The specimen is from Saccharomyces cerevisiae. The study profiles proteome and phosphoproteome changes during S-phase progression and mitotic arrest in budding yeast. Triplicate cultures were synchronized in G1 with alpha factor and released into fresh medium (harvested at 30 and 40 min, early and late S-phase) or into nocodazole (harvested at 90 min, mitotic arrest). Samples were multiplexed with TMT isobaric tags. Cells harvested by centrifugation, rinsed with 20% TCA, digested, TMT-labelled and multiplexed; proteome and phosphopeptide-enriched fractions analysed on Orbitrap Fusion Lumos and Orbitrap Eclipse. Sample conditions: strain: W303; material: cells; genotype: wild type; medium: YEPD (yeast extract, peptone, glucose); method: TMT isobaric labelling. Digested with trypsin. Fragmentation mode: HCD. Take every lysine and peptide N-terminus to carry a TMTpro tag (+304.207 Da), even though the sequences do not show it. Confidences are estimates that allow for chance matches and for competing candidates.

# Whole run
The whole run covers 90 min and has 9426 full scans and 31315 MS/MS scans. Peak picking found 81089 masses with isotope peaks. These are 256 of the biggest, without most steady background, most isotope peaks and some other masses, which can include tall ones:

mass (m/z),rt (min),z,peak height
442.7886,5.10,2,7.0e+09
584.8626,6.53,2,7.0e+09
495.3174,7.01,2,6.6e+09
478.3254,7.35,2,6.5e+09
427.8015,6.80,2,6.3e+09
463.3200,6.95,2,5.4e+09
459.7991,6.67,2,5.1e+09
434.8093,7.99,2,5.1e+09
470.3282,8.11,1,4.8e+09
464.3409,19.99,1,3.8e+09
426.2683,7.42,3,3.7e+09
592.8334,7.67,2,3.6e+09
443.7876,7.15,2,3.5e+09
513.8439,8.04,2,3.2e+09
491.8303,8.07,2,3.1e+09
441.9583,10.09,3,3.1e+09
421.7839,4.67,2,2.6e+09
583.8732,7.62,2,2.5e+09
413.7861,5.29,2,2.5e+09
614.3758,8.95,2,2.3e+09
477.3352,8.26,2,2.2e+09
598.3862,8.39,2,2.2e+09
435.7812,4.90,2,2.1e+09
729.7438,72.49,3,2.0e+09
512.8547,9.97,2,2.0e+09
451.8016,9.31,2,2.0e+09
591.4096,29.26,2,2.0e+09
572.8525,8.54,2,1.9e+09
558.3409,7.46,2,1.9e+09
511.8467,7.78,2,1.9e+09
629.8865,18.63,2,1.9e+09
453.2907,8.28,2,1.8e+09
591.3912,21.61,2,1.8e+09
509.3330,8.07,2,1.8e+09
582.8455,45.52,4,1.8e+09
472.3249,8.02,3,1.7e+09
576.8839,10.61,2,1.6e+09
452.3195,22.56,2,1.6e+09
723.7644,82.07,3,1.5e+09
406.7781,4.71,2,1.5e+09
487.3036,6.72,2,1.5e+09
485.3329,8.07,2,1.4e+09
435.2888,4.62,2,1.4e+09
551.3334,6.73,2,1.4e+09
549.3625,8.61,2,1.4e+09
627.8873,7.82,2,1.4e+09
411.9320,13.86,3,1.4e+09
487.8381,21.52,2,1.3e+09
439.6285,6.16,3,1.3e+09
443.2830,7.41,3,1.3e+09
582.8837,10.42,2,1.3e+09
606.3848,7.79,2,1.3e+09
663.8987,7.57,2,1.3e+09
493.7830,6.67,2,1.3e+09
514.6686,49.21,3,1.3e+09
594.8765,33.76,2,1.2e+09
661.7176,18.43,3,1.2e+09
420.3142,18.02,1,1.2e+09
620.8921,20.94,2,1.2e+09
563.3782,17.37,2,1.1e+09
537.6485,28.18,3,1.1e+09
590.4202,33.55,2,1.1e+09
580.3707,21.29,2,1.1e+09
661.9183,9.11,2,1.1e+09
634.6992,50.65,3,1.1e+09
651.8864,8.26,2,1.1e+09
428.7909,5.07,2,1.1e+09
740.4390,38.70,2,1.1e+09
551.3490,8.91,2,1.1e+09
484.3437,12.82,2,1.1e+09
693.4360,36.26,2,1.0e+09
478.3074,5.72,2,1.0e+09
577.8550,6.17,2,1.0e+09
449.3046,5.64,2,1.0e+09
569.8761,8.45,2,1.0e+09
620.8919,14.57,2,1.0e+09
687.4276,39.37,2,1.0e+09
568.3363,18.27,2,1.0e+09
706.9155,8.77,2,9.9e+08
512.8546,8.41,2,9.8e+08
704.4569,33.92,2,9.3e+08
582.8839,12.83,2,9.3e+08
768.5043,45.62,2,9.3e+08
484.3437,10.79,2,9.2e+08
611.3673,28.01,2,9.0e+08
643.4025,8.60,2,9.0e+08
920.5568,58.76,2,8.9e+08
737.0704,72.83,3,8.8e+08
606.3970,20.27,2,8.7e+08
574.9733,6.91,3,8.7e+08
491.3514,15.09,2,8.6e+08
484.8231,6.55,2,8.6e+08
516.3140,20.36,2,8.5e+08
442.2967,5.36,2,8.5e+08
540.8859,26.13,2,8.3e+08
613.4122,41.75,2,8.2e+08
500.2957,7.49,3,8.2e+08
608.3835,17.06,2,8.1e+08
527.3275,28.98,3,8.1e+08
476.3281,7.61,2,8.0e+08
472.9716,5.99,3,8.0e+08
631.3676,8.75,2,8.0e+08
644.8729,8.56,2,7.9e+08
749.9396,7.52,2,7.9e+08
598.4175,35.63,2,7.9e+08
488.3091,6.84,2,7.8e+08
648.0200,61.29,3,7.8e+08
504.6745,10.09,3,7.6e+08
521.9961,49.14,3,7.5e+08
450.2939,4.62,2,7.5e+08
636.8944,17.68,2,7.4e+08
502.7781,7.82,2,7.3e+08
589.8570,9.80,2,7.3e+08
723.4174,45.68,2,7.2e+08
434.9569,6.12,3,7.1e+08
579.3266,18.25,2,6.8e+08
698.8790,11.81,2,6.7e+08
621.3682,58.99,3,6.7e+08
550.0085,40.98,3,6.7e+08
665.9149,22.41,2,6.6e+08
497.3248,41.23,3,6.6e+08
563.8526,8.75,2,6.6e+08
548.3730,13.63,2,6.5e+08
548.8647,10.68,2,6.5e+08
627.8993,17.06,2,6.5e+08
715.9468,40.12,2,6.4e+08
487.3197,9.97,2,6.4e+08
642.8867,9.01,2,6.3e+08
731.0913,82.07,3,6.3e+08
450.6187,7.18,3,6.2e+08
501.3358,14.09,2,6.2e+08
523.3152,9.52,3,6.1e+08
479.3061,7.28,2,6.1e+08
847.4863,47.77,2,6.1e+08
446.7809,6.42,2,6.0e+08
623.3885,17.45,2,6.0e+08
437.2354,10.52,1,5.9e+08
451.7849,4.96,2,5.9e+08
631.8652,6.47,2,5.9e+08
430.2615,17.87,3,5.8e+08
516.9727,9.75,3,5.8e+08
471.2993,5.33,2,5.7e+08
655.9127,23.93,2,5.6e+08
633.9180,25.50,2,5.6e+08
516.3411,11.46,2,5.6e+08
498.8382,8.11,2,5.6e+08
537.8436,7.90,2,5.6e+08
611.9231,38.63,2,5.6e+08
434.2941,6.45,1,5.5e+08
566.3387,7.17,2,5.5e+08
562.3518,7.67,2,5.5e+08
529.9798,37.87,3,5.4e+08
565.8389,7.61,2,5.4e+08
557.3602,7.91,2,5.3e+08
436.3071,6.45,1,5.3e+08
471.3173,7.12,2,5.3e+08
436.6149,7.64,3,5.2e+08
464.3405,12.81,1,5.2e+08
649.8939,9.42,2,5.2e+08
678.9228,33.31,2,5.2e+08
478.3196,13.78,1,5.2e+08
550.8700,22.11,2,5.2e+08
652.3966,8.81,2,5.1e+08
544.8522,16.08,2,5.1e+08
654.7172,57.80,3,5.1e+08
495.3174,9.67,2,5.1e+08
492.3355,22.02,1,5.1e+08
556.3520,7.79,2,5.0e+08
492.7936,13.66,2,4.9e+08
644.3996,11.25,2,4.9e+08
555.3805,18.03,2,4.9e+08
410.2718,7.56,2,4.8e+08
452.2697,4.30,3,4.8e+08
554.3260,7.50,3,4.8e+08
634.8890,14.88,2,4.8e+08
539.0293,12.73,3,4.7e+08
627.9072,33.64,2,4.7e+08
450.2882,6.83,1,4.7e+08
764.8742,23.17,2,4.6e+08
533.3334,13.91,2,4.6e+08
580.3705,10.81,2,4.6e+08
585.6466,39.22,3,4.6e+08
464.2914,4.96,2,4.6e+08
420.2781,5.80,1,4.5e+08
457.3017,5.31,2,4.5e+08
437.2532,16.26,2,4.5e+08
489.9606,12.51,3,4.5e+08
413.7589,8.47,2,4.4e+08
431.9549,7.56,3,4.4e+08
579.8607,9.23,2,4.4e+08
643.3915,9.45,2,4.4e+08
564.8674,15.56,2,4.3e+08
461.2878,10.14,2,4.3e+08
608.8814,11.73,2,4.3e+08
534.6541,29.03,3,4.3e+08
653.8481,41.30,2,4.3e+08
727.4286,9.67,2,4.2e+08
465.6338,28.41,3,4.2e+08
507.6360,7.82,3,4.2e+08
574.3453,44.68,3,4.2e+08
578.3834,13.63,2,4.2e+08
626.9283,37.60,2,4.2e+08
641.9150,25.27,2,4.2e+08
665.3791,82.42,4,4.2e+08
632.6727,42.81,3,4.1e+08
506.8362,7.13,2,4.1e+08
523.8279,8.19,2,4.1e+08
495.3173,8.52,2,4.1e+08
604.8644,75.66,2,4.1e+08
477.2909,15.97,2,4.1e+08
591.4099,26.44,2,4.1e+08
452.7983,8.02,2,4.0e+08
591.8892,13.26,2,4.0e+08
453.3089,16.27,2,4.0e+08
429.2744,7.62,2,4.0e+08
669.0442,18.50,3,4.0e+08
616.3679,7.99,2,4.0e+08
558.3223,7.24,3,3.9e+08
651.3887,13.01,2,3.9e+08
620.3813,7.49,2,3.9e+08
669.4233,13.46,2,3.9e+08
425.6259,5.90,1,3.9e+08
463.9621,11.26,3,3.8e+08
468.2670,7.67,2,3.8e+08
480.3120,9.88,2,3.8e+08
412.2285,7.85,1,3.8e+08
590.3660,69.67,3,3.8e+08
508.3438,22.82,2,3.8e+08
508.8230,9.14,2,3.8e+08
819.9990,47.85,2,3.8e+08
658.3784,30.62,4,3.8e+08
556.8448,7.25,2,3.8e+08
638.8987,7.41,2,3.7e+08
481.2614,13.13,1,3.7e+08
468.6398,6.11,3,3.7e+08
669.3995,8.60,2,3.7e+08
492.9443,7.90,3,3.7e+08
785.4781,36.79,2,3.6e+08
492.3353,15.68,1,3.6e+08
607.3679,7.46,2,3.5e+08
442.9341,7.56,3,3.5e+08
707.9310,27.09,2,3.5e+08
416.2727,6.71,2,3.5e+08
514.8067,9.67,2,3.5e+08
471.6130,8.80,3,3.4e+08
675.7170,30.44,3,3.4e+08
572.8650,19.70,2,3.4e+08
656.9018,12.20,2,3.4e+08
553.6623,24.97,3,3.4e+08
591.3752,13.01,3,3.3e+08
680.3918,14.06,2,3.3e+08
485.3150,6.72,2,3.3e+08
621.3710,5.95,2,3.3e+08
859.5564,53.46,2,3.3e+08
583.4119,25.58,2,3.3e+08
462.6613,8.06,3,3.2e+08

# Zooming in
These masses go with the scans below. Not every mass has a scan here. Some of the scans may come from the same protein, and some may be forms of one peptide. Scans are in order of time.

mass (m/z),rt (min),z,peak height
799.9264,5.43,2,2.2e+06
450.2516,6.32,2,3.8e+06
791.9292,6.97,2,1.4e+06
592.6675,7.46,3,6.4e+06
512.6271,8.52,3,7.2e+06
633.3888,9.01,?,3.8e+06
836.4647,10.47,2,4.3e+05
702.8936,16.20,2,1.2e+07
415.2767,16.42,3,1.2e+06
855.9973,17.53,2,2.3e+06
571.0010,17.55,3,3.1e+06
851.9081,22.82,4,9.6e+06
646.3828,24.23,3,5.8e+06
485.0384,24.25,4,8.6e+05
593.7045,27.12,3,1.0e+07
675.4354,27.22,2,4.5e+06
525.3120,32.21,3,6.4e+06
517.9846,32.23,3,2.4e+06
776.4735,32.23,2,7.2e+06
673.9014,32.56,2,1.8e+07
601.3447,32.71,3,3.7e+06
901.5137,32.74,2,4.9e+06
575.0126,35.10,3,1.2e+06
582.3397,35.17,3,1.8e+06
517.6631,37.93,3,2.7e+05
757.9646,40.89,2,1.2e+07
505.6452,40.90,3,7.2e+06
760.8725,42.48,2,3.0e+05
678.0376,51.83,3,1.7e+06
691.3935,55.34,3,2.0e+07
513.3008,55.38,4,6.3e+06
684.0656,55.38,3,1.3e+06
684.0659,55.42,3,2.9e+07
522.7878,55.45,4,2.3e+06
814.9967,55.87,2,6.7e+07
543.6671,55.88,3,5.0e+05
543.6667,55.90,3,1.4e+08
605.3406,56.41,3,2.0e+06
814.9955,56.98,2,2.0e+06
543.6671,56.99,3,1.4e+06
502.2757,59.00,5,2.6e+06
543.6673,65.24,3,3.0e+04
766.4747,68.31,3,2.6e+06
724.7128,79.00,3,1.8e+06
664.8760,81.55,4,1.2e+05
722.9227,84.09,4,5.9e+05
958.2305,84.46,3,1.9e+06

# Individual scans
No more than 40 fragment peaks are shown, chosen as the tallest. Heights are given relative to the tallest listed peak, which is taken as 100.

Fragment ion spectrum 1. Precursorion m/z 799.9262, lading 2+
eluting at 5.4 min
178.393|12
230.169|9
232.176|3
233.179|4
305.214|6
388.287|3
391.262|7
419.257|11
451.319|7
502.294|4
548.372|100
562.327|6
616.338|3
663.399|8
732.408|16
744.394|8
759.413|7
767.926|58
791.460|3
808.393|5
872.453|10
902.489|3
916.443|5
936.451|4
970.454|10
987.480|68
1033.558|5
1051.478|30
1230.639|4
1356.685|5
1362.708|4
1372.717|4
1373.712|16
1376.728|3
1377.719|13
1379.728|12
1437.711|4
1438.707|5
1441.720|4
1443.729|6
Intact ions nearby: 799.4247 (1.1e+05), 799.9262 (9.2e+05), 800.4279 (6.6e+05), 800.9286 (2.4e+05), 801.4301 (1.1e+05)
Peak assignments:
305.214	cleaved tag
391.262	a1
419.257	b1
451.319	y1
502.294	b2-CH4SO
548.372	y2
616.338	b3-CH4SO
663.399	y3
744.394	b4-CH4SO
767.926	parent-CH4SO++
791.460	y4
808.393	b4
872.453	b5-CH4SO
902.489	y5-NH3
936.451	b5
987.480	b6-CH4SO
1033.558	y6
1051.478	b6
Peptide call: NM[Oxidation]NQQDPK
Chance of being right: 99%

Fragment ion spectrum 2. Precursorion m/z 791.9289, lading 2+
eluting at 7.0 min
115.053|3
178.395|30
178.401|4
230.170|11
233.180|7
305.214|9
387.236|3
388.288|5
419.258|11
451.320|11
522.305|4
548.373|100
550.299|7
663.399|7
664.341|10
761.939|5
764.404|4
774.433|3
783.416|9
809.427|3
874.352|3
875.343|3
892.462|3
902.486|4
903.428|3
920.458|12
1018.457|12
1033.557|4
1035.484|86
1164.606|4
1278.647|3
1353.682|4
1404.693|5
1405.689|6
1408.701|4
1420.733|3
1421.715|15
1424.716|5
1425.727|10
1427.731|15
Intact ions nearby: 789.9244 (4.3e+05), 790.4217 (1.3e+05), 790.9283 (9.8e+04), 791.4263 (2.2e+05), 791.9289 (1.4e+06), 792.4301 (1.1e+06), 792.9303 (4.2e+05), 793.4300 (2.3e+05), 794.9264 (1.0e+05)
Against scan 1, this peptide measures about 15.99 Da lighter. Shared peaks include that scan's b1, y1, y2, y3 and y6. Shifted by that mass: that scan's b5 to 920.458, b6 to 1035.484.
Peak assignments:
305.214	cleaved tag
419.258	b1
451.320	y1
522.305	a2
548.373	y2
550.299	b2
663.399	y3
664.341	b3
774.433	y4-NH3
783.416	parent-NH3++
892.462	a5
902.486	y5-NH3
903.428	b5-NH3
920.458	b5
1018.457	b6-NH3
1033.557	y6
1035.484	b6
1164.606	y7
Peptide call: NMNQQDPK
Chance of being right: 99%

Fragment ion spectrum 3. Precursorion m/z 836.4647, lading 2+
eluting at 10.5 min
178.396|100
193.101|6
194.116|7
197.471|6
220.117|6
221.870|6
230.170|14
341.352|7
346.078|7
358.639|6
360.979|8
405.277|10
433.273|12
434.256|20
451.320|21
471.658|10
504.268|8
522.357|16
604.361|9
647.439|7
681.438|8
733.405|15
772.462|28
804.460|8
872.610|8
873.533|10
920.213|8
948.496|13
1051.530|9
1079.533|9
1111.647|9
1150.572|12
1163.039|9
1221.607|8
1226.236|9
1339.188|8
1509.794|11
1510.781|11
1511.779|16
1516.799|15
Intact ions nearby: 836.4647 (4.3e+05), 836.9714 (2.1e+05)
Peak assignments:
434.256	b1
451.320	y1
522.357	y2
604.361	b3
733.405	b4
948.496	b6
1079.533	b7
1150.572	b8
1221.607	b9
Peptide call: EVAEQSMAAK
Chance of being right: 99%

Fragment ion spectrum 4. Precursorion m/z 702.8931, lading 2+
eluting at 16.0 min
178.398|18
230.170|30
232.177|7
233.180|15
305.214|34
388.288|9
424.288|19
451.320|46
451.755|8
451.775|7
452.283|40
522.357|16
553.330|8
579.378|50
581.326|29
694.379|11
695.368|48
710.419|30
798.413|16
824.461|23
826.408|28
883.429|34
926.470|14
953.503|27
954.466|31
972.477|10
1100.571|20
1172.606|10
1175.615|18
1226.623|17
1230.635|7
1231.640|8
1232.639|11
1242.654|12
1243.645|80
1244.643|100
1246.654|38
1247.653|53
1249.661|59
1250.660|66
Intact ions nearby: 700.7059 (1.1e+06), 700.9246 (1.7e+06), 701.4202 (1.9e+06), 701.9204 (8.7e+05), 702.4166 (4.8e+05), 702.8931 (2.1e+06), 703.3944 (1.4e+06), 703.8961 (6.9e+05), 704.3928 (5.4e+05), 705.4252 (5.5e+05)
Peak assignments:
305.214	cleaved tag
424.288	a1
451.320	y1
452.283	b1
522.357	y2
553.330	a2
579.378	y3
581.326	b2
694.379	parent-NH3++
695.368	b3
710.419	y4
798.413	a4
824.461	y5
826.408	b4
883.429	b5
926.470	a6
953.503	y6
954.466	b6
Peptide call: FENMGAK
Chance of being right: 99%

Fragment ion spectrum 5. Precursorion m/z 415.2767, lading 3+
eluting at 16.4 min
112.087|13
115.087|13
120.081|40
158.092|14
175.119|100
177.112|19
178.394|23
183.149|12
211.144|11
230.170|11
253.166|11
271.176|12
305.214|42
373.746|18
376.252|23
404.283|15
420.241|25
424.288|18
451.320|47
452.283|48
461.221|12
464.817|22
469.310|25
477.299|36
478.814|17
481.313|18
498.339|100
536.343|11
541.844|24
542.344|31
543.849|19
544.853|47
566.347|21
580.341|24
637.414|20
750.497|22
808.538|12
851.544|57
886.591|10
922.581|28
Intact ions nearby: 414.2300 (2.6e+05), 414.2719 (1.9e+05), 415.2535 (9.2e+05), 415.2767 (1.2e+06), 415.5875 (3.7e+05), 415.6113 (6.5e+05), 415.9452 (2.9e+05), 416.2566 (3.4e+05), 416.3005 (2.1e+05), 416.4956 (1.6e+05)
Peak assignments:
112.087	imm R-NH3
158.092	y1-NH3
175.119	y1
183.149	internal PL-CO
211.144	internal PL
271.176	y2-NH3
305.214	cleaved tag
373.746	b4++
376.252	b1
477.299	b2
478.814	b6++
481.313	y4-NH3
498.339	y4
637.414	y5-NH3
750.497	y6-NH3
851.544	y7-NH3
Peptide call: ATLRPLLR
Chance of being right: 99%

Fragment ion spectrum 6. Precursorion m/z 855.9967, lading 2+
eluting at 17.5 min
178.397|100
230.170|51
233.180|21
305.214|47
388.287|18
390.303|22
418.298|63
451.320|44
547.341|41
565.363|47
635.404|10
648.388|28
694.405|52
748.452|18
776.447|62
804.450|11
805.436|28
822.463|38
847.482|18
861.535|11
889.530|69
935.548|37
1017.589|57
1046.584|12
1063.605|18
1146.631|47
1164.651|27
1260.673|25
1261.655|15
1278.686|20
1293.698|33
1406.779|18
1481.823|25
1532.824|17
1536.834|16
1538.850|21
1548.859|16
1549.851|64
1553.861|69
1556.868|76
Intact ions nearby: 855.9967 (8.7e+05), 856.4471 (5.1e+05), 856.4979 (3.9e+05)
Peak assignments:
305.214	cleaved tag
390.303	a1
418.298	b1
451.320	y1
547.341	b2
565.363	y2
648.388	b3
694.405	y3
748.452	a4
776.447	b4
804.450	y4-H2O
805.436	y4-NH3
822.463	y4
847.482	parent-NH3++
861.535	a5
889.530	b5
935.548	y5
1017.589	b6
1046.584	y6-NH3
1063.605	y6
1146.631	b7
1164.651	y7
1260.673	b8
1293.698	y8
Peptide call: LETQLQENK
Chance of being right: 99%

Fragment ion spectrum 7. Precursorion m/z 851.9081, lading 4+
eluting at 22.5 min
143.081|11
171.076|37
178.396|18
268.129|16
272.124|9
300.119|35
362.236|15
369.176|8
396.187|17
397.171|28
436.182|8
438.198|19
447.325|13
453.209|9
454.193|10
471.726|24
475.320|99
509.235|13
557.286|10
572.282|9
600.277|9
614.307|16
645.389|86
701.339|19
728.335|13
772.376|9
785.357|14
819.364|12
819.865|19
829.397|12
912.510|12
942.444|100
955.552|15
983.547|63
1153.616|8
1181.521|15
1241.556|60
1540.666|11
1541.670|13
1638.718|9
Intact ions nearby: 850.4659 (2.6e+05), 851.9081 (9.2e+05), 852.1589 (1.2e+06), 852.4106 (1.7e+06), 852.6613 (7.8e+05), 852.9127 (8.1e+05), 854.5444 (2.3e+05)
Peak assignments: no ion series assigned
Peptide call: no reliable match

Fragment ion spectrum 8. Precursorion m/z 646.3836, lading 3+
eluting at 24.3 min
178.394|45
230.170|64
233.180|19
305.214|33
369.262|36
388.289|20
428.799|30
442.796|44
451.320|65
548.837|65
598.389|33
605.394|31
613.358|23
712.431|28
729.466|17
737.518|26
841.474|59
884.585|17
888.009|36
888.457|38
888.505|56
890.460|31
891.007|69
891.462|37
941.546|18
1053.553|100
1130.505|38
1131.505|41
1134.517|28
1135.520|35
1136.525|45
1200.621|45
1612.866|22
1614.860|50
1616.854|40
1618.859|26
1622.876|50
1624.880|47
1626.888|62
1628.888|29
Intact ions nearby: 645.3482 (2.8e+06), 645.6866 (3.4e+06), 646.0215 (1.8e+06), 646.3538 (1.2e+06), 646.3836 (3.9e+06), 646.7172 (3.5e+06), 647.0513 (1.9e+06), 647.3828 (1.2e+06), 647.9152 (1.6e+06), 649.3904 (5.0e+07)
Peak assignments:
305.214	cleaved tag
369.262	b1++
442.796	b2++
451.320	y1
548.837	b4++
598.389	y2
613.358	b5++
712.431	y3
737.518	b1
841.474	y4
884.585	b2
1053.553	y6
1200.621	y7
Peptide call: KFPDENFK
Chance of being right: 99%

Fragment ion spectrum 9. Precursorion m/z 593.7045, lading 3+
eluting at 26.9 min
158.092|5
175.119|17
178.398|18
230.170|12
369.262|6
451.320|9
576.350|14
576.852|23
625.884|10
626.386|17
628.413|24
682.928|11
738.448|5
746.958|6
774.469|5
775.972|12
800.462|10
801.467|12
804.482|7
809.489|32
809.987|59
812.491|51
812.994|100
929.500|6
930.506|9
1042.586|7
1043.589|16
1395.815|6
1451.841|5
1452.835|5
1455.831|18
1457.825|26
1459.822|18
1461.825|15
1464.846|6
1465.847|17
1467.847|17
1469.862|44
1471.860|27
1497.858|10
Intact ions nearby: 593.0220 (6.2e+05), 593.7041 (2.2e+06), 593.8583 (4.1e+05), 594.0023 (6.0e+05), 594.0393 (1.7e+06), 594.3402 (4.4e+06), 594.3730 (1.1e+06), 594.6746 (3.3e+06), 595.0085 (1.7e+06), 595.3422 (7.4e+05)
Peak assignments:
158.092	y1-NH3
175.119	y1
369.262	b1++
576.350	b5++
625.884	b6++
628.413	y5
800.462	y7
929.500	y8
1042.586	y9
Peptide call: KIEGDVIQLR
Chance of being right: 90%

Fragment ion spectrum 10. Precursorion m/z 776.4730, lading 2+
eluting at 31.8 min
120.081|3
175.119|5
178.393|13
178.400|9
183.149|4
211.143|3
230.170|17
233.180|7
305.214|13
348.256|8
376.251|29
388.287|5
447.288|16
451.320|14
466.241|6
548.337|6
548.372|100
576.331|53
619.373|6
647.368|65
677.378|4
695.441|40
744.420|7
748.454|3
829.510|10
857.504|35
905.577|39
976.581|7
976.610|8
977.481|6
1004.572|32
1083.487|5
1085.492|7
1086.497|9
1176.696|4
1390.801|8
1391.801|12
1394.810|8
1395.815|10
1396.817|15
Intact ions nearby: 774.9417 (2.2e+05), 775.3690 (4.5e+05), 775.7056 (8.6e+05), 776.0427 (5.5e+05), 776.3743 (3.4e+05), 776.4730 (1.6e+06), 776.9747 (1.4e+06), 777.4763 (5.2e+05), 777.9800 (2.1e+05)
Peak assignments:
120.081	imm F
183.149	internal PI-CO
211.143	internal PI
305.214	cleaved tag
348.256	a1
376.251	b1
447.288	b2
451.320	y1
548.337	a3
548.372	y2
576.331	b3
619.373	a4
647.368	b4
695.441	y3
744.420	b5
829.510	a6
857.504	b6
905.577	y5
976.581	a7
976.610	y6
1004.572	b7
1176.696	y8
Peptide call: AAEAPIFPK
Chance of being right: 99%

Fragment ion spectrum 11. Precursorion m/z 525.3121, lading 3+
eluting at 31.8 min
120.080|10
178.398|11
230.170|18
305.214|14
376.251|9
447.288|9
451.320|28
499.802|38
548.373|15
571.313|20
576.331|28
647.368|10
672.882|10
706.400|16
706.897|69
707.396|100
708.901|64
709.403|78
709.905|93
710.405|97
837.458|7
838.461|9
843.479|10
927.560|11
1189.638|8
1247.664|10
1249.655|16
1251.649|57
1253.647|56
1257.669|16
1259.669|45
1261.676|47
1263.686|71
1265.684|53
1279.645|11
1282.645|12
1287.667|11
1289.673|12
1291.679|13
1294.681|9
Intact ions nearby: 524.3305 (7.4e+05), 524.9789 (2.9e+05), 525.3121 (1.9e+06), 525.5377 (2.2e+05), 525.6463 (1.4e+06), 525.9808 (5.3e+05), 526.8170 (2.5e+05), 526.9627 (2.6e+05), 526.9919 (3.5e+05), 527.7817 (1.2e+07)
Peak assignments: no ion series assigned
Peptide call: no peptide assigned

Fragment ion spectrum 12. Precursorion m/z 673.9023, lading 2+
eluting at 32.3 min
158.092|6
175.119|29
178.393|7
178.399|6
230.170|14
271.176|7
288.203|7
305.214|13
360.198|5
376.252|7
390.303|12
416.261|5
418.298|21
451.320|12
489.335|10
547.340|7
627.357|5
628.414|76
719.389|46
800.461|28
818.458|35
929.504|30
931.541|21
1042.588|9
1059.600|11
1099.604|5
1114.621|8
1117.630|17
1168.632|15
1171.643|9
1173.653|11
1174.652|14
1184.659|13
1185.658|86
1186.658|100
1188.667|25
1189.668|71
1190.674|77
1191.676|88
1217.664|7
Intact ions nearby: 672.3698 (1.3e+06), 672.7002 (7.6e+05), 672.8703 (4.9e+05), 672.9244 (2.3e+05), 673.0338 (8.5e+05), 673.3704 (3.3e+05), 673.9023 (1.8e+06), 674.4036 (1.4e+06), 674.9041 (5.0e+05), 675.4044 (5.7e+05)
Compared with scan 9, this peptide measures about 432.30 Da lighter. Shared peaks include that scan's y1, y5, y7 and y8.
Peak assignments:
158.092	y1-NH3
175.119	y1
271.176	y2-NH3
288.203	y2
305.214	cleaved tag
390.303	a1
416.261	y3
418.298	b1
547.340	b2
628.414	y5
719.389	b4
800.461	y7
818.458	b5
929.504	y8
931.541	b6
1059.600	b7
Peptide call: IEGDVIQLR
Chance of being right: 99%

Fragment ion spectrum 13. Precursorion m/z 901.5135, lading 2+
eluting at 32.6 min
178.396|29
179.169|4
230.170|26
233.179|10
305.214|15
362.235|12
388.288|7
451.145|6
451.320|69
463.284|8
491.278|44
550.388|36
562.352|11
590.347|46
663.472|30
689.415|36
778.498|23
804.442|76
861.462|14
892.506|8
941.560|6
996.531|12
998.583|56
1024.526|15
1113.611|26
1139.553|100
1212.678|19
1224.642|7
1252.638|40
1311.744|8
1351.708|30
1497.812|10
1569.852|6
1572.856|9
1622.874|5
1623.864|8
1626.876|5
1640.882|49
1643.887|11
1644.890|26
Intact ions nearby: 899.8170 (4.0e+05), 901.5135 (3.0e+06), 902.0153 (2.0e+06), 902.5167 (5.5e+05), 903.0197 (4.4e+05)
Peak assignments:
305.214	cleaved tag
362.235	b1
451.145	internal DGYD
451.320	y1
463.284	a2
491.278	b2
550.388	y2
562.352	a3
590.347	b3
663.472	y3
689.415	b4
778.498	y4
804.442	b5
861.462	b6
892.506	parent-H2O++
941.560	y5
996.531	a7
998.583	y6
1024.526	b7
1113.611	y7
1139.553	b8
1212.678	y8
1224.642	a9
1252.638	b9
1311.744	y9
1351.708	b10
Peptide call: GEVVDGYDIVK
Chance of being right: 99%

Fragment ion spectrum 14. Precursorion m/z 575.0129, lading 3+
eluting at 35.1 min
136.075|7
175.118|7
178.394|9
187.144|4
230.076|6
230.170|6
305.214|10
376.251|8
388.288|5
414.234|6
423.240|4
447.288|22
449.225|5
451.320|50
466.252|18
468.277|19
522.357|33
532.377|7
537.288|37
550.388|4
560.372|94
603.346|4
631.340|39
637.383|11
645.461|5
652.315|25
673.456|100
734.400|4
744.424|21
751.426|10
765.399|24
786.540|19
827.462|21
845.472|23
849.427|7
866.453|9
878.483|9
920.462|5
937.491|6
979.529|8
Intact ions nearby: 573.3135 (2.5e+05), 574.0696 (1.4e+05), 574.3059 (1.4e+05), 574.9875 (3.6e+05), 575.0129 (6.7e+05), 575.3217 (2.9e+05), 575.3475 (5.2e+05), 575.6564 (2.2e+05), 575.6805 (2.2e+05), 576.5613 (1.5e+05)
Peak assignments:
230.076	internal DN
305.214	cleaved tag
376.251	b1
447.288	b2
451.320	y1
522.357	y2
532.377	a3
560.372	b3
637.383	y3
645.461	a4
673.456	b4
734.400	y4-NH3
751.426	y4
786.540	b5
849.427	y5-NH3
866.453	y5
920.462	y6-NH3
937.491	y6
Peptide call: AALILADNDAK
Chance of being right: 99%

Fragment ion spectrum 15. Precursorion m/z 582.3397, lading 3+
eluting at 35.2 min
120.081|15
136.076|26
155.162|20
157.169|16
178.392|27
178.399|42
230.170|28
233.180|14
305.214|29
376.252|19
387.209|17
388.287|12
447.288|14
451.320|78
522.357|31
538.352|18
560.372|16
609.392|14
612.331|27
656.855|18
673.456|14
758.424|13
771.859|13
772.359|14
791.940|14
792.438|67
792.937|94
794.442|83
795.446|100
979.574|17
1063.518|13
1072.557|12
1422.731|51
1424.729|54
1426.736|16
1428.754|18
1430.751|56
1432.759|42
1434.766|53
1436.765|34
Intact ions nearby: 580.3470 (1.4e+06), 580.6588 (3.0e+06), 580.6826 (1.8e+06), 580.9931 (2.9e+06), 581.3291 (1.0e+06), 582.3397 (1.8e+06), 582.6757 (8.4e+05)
Peak assignments:
305.214	cleaved tag
376.252	b1
447.288	b2
451.320	y1
522.357	y2
560.372	b3
673.456	b4
1072.557	y7
Peptide call: AALILADNDAK + a sodium ion in place of a proton (+21.982 Da) (site open)
Chance of being right: 40%
Alternatives: other (60%)

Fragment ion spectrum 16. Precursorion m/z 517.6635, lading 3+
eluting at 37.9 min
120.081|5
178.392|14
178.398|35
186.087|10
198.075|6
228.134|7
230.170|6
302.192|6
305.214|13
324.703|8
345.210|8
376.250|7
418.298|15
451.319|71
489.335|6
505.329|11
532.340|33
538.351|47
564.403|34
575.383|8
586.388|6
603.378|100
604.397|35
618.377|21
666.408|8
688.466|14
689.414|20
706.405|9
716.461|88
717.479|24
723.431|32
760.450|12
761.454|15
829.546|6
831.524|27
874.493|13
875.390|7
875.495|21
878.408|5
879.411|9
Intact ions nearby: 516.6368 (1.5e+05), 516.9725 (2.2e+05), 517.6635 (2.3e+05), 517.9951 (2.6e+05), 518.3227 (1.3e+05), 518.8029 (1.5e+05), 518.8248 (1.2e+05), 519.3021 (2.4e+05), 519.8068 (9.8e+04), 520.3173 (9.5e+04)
Peak assignments:
305.214	cleaved tag
376.250	b1
451.319	y1
489.335	b2
564.403	y2
618.377	b3
689.414	b4
760.450	b5
874.493	b6
Peptide call: ALEAANIIK
Chance of being right: 99%
Probably mixed in: LNALIGQSK, 3+, precursor 518.00. Ions: b2 532.340, y2 538.351, b3 603.378, y3 666.408, b4 716.461, y4 723.431, b5 829.546

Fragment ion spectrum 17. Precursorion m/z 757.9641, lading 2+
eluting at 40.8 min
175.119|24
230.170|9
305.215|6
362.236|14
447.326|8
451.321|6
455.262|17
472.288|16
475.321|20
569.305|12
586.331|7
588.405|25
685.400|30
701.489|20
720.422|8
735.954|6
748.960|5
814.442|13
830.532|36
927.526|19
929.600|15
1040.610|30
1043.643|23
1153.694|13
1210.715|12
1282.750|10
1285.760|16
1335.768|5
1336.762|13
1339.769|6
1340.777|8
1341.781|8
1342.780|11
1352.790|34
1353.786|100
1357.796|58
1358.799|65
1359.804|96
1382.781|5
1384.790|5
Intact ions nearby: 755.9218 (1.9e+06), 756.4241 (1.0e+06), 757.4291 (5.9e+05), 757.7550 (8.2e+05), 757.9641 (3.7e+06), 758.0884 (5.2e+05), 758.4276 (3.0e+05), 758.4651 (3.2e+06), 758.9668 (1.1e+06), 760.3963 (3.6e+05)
Peak assignments:
175.119	y1
305.215	cleaved tag
362.236	b1
447.326	a2
455.262	y4-NH3
472.288	y4
475.321	b2
569.305	y5-NH3
586.331	y5
588.405	b3
685.400	y6
701.489	b4
748.960	parent-H2O++
814.442	y7
830.532	b5
927.526	y8
929.600	b6
1040.610	y9
1043.643	b7
1153.694	y10
Peptide call: GILIEVNPTVR
Chance of being right: 99%

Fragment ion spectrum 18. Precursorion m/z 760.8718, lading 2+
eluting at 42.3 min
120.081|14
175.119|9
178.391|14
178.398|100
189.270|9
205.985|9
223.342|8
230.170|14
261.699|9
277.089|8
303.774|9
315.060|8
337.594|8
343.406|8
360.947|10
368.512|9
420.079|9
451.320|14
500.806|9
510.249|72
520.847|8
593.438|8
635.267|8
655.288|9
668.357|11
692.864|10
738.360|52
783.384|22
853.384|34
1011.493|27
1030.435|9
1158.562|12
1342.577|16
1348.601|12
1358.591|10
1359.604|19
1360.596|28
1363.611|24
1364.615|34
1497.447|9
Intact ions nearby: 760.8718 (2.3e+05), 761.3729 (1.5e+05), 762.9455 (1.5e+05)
Peak assignments:
120.081	imm F
175.119	y1
510.249	y4
668.357	b3
738.360	y6
783.384	b4
853.384	y7
1011.493	b6
1158.562	b7
Peptide call: TFDDIDFMGR
Chance of being right: 99%

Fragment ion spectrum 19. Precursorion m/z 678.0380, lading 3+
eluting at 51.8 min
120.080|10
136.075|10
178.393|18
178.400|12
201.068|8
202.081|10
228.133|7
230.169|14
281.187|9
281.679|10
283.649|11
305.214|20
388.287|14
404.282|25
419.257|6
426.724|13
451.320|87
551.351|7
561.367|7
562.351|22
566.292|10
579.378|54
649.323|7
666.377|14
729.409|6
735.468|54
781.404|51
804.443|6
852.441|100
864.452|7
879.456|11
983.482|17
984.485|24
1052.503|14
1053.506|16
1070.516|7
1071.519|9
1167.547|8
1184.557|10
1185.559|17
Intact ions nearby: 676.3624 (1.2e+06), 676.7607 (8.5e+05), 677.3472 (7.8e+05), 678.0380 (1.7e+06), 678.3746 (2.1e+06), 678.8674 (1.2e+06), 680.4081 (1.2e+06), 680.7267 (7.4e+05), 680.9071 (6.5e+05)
Peak assignments:
120.080	imm F
202.081	internal SN
228.133	internal NL
281.679	y2-NH3++
305.214	cleaved tag
404.282	b1
451.320	y1
551.351	b2
561.367	y2-H2O
562.351	y2-NH3
579.378	y2
666.377	b3
735.468	y4
781.404	b4
852.441	b5
983.482	b6
1052.503	b7-H2O
1053.506	b7-H2O 13C
1070.516	b7
1071.519	b7 13C
1184.557	b8
Peptide call: VFDDAMSNLGVQK
Chance of being right: 99%

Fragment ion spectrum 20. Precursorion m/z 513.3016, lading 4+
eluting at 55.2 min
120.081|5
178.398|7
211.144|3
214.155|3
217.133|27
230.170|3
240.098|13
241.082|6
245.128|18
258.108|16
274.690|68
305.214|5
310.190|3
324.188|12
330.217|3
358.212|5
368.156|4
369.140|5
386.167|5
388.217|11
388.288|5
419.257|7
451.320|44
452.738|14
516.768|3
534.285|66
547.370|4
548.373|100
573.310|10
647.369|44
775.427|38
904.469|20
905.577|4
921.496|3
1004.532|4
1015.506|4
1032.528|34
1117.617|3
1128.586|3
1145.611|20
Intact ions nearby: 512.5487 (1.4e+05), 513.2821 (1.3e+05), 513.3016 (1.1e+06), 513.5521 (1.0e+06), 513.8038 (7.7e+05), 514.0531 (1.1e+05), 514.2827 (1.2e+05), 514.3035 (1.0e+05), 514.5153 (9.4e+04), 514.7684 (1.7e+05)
Peak assignments:
120.081	imm F
211.144	internal LP
217.133	internal PF-CO
240.098	internal QE-H2O
245.128	internal PF
258.108	internal QE
274.690	y2++
305.214	cleaved tag
358.212	internal LPF
368.156	internal QEQ-H2O
386.167	internal QEQ
419.257	b1
451.320	y1
534.285	b2
548.373	y2
647.369	b3
775.427	b4
904.469	b5
905.577	y5
1004.532	a6
1015.506	b6-NH3
1032.528	b6
1117.617	a7
1128.586	b7-NH3
1145.611	b7
Peptide call: NDLQEQLPFIPK
Chance of being right: 99%

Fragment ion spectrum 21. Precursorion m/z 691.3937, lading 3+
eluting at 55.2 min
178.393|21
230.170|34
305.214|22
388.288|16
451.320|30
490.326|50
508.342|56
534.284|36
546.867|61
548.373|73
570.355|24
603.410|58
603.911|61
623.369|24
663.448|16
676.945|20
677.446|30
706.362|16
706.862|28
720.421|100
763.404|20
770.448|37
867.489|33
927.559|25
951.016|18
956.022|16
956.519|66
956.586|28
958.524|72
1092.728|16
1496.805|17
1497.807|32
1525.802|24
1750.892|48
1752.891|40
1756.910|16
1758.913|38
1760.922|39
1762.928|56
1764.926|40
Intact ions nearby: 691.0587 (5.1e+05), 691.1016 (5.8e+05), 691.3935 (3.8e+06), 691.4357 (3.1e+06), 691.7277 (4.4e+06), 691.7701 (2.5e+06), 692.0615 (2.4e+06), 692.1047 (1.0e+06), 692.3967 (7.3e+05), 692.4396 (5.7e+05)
Peak assignments:
305.214	cleaved tag
451.320	y1
534.284	b2
548.373	y2
Peptide call: NDLQEQLPFIPK with a sodium ion in place of a proton (+21.982 Da) (unlocalised)
Chance of being right: 25%
Alternatives: other (75%)

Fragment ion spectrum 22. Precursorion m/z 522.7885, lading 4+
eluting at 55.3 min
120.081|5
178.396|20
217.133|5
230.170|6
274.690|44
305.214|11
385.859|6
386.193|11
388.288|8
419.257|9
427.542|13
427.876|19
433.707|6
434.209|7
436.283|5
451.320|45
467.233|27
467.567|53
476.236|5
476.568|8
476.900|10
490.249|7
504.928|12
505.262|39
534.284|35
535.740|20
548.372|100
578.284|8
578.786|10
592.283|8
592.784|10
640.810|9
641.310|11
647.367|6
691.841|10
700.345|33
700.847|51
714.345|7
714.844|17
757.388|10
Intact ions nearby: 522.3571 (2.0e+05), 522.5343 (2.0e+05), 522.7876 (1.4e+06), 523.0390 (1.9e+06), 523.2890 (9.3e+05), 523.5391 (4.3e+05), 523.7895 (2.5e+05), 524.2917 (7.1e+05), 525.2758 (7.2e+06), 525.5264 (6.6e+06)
Peak assignments:
120.081	imm F
274.690	y2++
305.214	cleaved tag
419.257	b1
451.320	y1
534.284	b2
548.372	y2
647.367	b3
Peptide call: NDLQEQLPFIPK, carrying a calcium ion in place of two protons (+37.947 Da) at an undetermined site
Chance of being right: 40%
Alternatives: other (60%)

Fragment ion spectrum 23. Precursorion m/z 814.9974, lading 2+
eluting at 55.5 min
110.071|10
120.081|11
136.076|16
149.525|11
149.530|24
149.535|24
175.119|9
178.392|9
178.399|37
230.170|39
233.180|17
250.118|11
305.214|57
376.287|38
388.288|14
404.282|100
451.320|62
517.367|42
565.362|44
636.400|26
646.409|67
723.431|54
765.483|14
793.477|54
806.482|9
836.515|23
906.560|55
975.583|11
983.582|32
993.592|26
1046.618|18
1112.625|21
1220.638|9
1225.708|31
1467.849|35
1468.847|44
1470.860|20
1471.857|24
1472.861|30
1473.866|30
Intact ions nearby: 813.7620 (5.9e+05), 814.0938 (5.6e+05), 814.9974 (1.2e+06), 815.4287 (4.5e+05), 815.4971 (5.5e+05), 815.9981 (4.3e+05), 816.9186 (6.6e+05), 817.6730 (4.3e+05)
Peak assignments:
120.081	imm F
305.214	cleaved tag
376.287	a1
404.282	b1
451.320	y1
517.367	b2
565.362	y2
636.400	y3
646.409	b3
723.431	y4
765.483	a4
793.477	b4
806.482	parent-NH3++
836.515	y5
906.560	b5
975.583	b6-H2O
983.582	y6
993.592	b6
1046.618	b7-H2O
1112.625	y7
1225.708	y8
Peptide call: VIEFLSANK
Chance of being right: 99%

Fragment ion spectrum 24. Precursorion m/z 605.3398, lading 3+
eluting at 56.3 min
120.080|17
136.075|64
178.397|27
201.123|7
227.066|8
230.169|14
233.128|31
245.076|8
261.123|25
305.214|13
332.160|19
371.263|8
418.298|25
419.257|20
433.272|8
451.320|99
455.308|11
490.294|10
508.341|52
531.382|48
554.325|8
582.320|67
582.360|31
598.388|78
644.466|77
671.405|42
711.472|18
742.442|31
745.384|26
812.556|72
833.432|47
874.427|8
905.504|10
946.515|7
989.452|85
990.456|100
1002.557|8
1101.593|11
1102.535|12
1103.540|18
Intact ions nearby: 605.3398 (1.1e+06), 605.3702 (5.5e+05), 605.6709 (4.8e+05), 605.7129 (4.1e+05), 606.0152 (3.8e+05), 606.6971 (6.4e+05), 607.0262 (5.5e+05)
Peak assignments:
120.080	imm F
136.075	imm Y
305.214	cleaved tag
419.257	b1
451.320	y1
554.325	a2
582.320	b2
598.388	y2
711.472	y3
745.384	b3
874.427	b4
989.452	b5
990.456	b5 13C
1102.535	b6
1103.540	b6 13C
Peptide call: NYYEDLLFK isolated at M+1
Chance of being right: 99%

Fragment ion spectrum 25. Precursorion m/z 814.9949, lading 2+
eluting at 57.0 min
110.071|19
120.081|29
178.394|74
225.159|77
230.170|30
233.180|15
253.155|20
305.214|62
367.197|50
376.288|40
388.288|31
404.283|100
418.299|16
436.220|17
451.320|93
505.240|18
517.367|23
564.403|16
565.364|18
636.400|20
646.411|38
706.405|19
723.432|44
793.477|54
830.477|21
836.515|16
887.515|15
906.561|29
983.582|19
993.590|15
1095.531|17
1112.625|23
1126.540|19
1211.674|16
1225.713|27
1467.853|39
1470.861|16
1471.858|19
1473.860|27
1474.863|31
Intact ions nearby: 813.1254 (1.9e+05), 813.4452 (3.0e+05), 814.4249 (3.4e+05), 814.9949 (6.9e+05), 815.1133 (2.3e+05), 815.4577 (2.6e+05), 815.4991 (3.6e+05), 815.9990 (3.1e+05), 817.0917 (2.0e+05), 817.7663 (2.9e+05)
Same precursor as scan 23, but 2 min later. Shared peaks include that scan's y1, y2, y3, y4, y5, y6, y7 and y8.
Peak assignments:
120.081	imm F
305.214	cleaved tag
376.288	a1
404.283	b1
451.320	y1
517.367	b2
565.364	y2
636.400	y3
646.411	b3
706.405	y4-NH3
723.432	y4
793.477	b4
836.515	y5
906.561	b5
983.582	y6
993.590	b6
1112.625	y7
1225.713	y8
Peptide call: VIEFLSANK
Chance of being right: 99%

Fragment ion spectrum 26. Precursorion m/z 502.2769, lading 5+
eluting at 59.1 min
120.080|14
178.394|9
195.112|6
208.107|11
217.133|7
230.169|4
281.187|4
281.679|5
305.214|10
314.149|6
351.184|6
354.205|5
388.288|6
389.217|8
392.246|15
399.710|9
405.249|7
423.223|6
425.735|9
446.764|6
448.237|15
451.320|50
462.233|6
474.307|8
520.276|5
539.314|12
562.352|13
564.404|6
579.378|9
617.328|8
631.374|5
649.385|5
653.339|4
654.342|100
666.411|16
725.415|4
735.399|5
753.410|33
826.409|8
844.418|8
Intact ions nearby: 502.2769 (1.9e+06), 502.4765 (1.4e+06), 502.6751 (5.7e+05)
Peak assignments: no ion series assigned
Peptide call: not identified

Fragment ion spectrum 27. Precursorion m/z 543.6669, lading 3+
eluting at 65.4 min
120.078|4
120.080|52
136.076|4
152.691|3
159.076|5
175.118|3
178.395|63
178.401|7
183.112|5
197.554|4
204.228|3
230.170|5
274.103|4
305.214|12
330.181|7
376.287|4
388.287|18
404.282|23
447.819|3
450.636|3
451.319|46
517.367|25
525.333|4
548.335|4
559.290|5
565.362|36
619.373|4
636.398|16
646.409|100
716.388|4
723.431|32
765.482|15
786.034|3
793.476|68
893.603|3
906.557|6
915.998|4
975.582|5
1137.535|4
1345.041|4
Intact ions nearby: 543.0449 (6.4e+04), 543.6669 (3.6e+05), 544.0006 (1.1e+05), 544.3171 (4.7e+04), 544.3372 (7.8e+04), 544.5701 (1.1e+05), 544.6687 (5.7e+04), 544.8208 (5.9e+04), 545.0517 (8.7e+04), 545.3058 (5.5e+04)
The same neutral mass as scan 23, at another charge, but 10 min later. Recurring here: scan 23's b2, b3, b4, b5, y1, y2, y3 and y4.
Peak assignments:
120.080	imm F
159.076	internal SA
305.214	cleaved tag
376.287	a1
404.282	b1
451.319	y1
517.367	b2
548.335	y2-NH3
565.362	y2
619.373	y3-NH3
636.398	y3
646.409	b3
723.431	y4
765.482	a4
793.476	b4
906.557	b5
975.582	b6-H2O
Peptide call: VIEFLSANK
Chance of being right: 99%

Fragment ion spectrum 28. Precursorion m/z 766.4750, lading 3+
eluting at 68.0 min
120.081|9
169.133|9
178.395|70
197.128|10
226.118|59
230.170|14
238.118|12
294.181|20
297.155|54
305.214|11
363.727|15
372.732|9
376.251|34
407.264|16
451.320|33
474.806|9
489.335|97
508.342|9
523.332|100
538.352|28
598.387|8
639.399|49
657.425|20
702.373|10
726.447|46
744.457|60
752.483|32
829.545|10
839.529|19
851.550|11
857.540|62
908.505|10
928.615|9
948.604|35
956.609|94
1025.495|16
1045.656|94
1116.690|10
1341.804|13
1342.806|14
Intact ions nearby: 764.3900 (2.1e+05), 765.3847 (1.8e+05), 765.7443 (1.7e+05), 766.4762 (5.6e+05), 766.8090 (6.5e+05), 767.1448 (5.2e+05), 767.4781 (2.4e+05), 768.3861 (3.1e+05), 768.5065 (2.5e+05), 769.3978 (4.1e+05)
Peak assignments:
169.133	internal VP-CO
197.128	internal VP
226.118	internal PQ
294.181	internal PPV
297.155	internal PQA
305.214	cleaved tag
376.251	b1
407.264	internal PPVL
451.320	y1
474.806	y6++
489.335	b2
523.332	y7++
538.352	y2
639.399	y3
657.425	b4
726.447	b5-H2O
744.457	b5
752.483	y4
829.545	a6
839.529	b6-H2O
851.550	y5
857.540	b6
928.615	a7
948.604	y6
956.609	b7
1045.656	y7
1116.690	y8
1341.804	y10
1342.806	y10 13C
Peptide call: ALPASLVPQAPPVLTSK
Chance of being right: 99%

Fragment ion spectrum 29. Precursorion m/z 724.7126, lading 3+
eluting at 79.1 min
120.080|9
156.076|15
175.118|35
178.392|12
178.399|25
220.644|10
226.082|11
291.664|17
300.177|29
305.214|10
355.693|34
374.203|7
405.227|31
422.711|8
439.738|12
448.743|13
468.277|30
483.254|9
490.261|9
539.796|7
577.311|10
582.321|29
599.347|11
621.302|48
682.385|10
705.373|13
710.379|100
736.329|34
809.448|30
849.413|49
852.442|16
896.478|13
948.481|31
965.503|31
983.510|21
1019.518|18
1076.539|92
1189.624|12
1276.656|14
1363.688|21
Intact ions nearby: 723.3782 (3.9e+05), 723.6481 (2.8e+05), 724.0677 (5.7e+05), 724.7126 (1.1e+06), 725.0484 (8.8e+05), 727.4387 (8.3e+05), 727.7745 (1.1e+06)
Peak assignments:
175.118	y1
305.214	cleaved tag
468.277	b1
490.261	y4
582.321	b2
621.302	y5
682.385	a3
710.379	b3
736.329	y6
809.448	b4
849.413	y7
896.478	b5
948.481	y8
965.503	b6-H2O
983.510	b6
1019.518	y9
1076.539	y10
1189.624	y11
1276.656	y12
1363.688	y13
Peptide call: YNQVSSLGAVLDMVTDR
Chance of being right: 99%

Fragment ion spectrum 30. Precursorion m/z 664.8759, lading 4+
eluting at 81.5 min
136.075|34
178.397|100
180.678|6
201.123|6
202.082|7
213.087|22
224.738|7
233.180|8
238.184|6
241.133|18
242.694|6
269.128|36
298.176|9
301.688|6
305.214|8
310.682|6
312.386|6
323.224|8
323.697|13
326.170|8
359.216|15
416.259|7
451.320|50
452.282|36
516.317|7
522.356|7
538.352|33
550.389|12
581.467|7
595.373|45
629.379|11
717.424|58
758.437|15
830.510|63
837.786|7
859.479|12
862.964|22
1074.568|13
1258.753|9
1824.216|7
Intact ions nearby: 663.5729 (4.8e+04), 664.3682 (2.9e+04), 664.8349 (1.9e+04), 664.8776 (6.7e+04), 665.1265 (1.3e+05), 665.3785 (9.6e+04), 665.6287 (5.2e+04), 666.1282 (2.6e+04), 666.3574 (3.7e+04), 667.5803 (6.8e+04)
Peak assignments:
136.075	imm Y
201.123	internal IS
202.082	internal SN
213.087	internal PD
305.214	cleaved tag
326.170	internal LPD
451.320	y1
452.282	b1
538.352	y2
595.373	y3
717.424	b4
758.437	y4
830.510	b5
859.479	y5
1074.568	y8
Peptide call: FPPALISNLPDIGSATYGSK
Chance of being right: 90%

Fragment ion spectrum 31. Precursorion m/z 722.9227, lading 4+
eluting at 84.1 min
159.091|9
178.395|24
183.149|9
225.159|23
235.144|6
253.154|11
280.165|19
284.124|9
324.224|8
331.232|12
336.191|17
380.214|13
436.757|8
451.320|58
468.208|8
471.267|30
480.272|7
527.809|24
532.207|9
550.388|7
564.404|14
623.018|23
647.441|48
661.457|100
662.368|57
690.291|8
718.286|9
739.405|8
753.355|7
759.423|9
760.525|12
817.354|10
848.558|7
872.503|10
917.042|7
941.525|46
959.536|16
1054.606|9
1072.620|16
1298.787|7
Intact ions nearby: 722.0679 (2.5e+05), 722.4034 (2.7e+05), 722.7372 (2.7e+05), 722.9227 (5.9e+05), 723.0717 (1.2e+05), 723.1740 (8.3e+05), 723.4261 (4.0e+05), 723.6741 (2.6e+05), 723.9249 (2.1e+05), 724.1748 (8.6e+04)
Peak assignments:
159.091	imm W
284.124	internal PGE
331.232	y3++
451.320	y1
532.207	internal PGETM[Oxidation]
564.404	y2
661.457	y3
662.368	b3
718.286	internal PGETM[Oxidation]W
739.405	y10++
759.423	b4
760.525	y4
872.503	b5
941.525	b6-H2O
959.536	b6
1054.606	b7-H2O
1072.620	b7
1298.787	b9
Peptide call: ELDPISLILIPGETM[Oxidation]WVPIK
Chance of being right: 95%

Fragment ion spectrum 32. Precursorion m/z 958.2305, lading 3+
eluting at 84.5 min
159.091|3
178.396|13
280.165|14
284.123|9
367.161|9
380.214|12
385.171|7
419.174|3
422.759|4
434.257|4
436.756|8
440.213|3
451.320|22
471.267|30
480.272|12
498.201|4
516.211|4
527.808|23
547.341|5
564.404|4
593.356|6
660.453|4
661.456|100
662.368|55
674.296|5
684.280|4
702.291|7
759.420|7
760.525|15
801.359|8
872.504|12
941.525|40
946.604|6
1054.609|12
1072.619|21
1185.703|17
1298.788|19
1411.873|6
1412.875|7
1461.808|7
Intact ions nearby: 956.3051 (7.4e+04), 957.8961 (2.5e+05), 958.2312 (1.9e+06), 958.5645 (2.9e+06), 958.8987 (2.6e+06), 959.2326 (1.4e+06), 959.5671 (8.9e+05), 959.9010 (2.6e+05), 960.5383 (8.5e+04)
Compared with scan 31, this peptide measures about 15.99 Da lighter. The peaks in common include scan 31's b4, b5, b7, b9, y1, y2, y3 and y4.
Peak assignments:
159.091	imm W
284.123	internal PGE
385.171	internal PGET
419.174	internal TMW
434.257	b1
451.320	y1
516.211	internal PGETM
547.341	b2
564.404	y2
661.456	y3
662.368	b3
702.291	internal PGETMW
759.420	b4
760.525	y4
872.504	b5
941.525	b6-H2O
946.604	y5
1054.609	b7-H2O
1072.619	b7
1185.703	b8
1298.788	b9
1411.873	b10
1412.875	b10 13C
1461.808	y10
Peptide call: ELDPISLILIPGETMWVPIK
Chance of being right: 99%

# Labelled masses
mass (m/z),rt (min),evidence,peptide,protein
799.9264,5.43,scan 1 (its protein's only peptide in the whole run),NM[Oxidation]NQQDPK,ISD11 (rests on one peptide)
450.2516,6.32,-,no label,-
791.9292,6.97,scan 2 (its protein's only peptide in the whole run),NMNQQDPK,ISD11 (rests on one peptide)
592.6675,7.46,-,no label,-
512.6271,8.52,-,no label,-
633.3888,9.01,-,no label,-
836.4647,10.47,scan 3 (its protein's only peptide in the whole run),EVAEQSMAAK,SKT5 (rests on one peptide)
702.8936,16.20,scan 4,FENMGAK,HSP60
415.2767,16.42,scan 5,ATLRPLLR,HSP60
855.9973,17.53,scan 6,LETQLQENK,YKE2
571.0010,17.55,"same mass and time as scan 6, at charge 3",LETQLQENK,YKE2
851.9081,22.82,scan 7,no label,-
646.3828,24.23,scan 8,KFPDENFK,CPR1
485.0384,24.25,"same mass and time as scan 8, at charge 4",KFPDENFK,CPR1
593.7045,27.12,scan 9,KIEGDVIQLR,IMG2
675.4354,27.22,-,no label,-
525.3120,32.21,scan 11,no label,-
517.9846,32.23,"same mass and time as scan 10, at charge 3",AAEAPIFPK,IMG2
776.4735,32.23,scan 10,AAEAPIFPK,IMG2
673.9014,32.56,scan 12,IEGDVIQLR,IMG2
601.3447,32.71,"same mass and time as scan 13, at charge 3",GEVVDGYDIVK,CPR1
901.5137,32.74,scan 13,GEVVDGYDIVK,CPR1
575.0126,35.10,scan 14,AALILADNDAK,PIS1
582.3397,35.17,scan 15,"AALILADNDAK, carrying a sodium ion in place of a proton (+21.982 Da) at an undetermined site (only a guess)","PIS1, if the peptide is right"
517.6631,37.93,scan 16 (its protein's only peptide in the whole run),ALEAANIIK,CPR7 (rests on one peptide)
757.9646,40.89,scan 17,GILIEVNPTVR,EMG1
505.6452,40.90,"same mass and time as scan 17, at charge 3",GILIEVNPTVR,EMG1
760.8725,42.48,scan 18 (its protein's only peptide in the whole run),TFDDIDFMGR,PSP1 (rests on one peptide)
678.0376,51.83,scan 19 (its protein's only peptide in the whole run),VFDDAMSNLGVQK,TUM1 (rests on one peptide)
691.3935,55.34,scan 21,"NDLQEQLPFIPK plus a sodium ion in place of a proton (+21.982 Da), site not determined (only a guess)","IMG2, if the peptide is right"
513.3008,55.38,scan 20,NDLQEQLPFIPK,IMG2
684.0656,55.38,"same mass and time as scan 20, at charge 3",NDLQEQLPFIPK,IMG2
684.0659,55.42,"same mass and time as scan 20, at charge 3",NDLQEQLPFIPK,IMG2
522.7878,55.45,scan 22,"NDLQEQLPFIPK plus a calcium ion in place of two protons (+37.947 Da), site not determined (only a guess)","IMG2, if the peptide is right"
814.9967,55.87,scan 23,VIEFLSANK,HSP60
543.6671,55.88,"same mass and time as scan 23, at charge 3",VIEFLSANK,HSP60
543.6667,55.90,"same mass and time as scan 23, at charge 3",VIEFLSANK,HSP60
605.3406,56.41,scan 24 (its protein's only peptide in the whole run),NYYEDLLFK isolated at M+1,PSP1 (rests on one peptide)
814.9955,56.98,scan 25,VIEFLSANK,HSP60
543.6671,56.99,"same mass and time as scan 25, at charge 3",VIEFLSANK,HSP60
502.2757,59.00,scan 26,no label,-
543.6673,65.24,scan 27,VIEFLSANK,HSP60
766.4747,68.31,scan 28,ALPASLVPQAPPVLTSK,EMG1
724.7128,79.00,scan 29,YNQVSSLGAVLDMVTDR,PIS1
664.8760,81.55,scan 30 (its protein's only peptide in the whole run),FPPALISNLPDIGSATYGSK,ERG8 (rests on one peptide)
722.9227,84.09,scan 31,ELDPISLILIPGETM[Oxidation]WVPIK,RPN13
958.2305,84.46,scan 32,ELDPISLILIPGETMWVPIK,RPN13

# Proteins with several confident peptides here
- Scans 4, 5, 23, 25 and 27: 3 peptides of Heat shock protein 60, mitochondrial (HSP60, P19882). These scans cover residues 11-18, 87-93 and 148-156 of its 572 residues.
- Scans 8 and 13: 2 peptides of Peptidyl-prolyl cis-trans isomerase (CPR1, P14832). These scans cover residues 80-87 and 128-138 of its 162 residues.
- Scans 9, 10, 12 and 20: 4 peptides of Large ribosomal subunit protein mL49 (IMG2, P25642). These scans cover residues 38-46 and 95-116 of its 146 residues. Scans 21 and 22 may belong here too.
- Scans 14 and 29: 2 peptides of CDP-diacylglycerol--inositol 3-phosphatidyltransferase (PIS1, P06197). These scans cover residues 66-82 and 201-211 of its 220 residues. Scan 15 may belong here too.
- Scans 17 and 28: 2 peptides of Ribosomal RNA small subunit methyltransferase NEP1 (EMG1, Q06287). These scans cover residues 18-34 and 119-129 of its 252 residues.
- Scans 18 and 24: 2 peptides of Protein PSP1 (PSP1, P50896). These scans cover residues 20-28 and 79-88 of its 841 residues.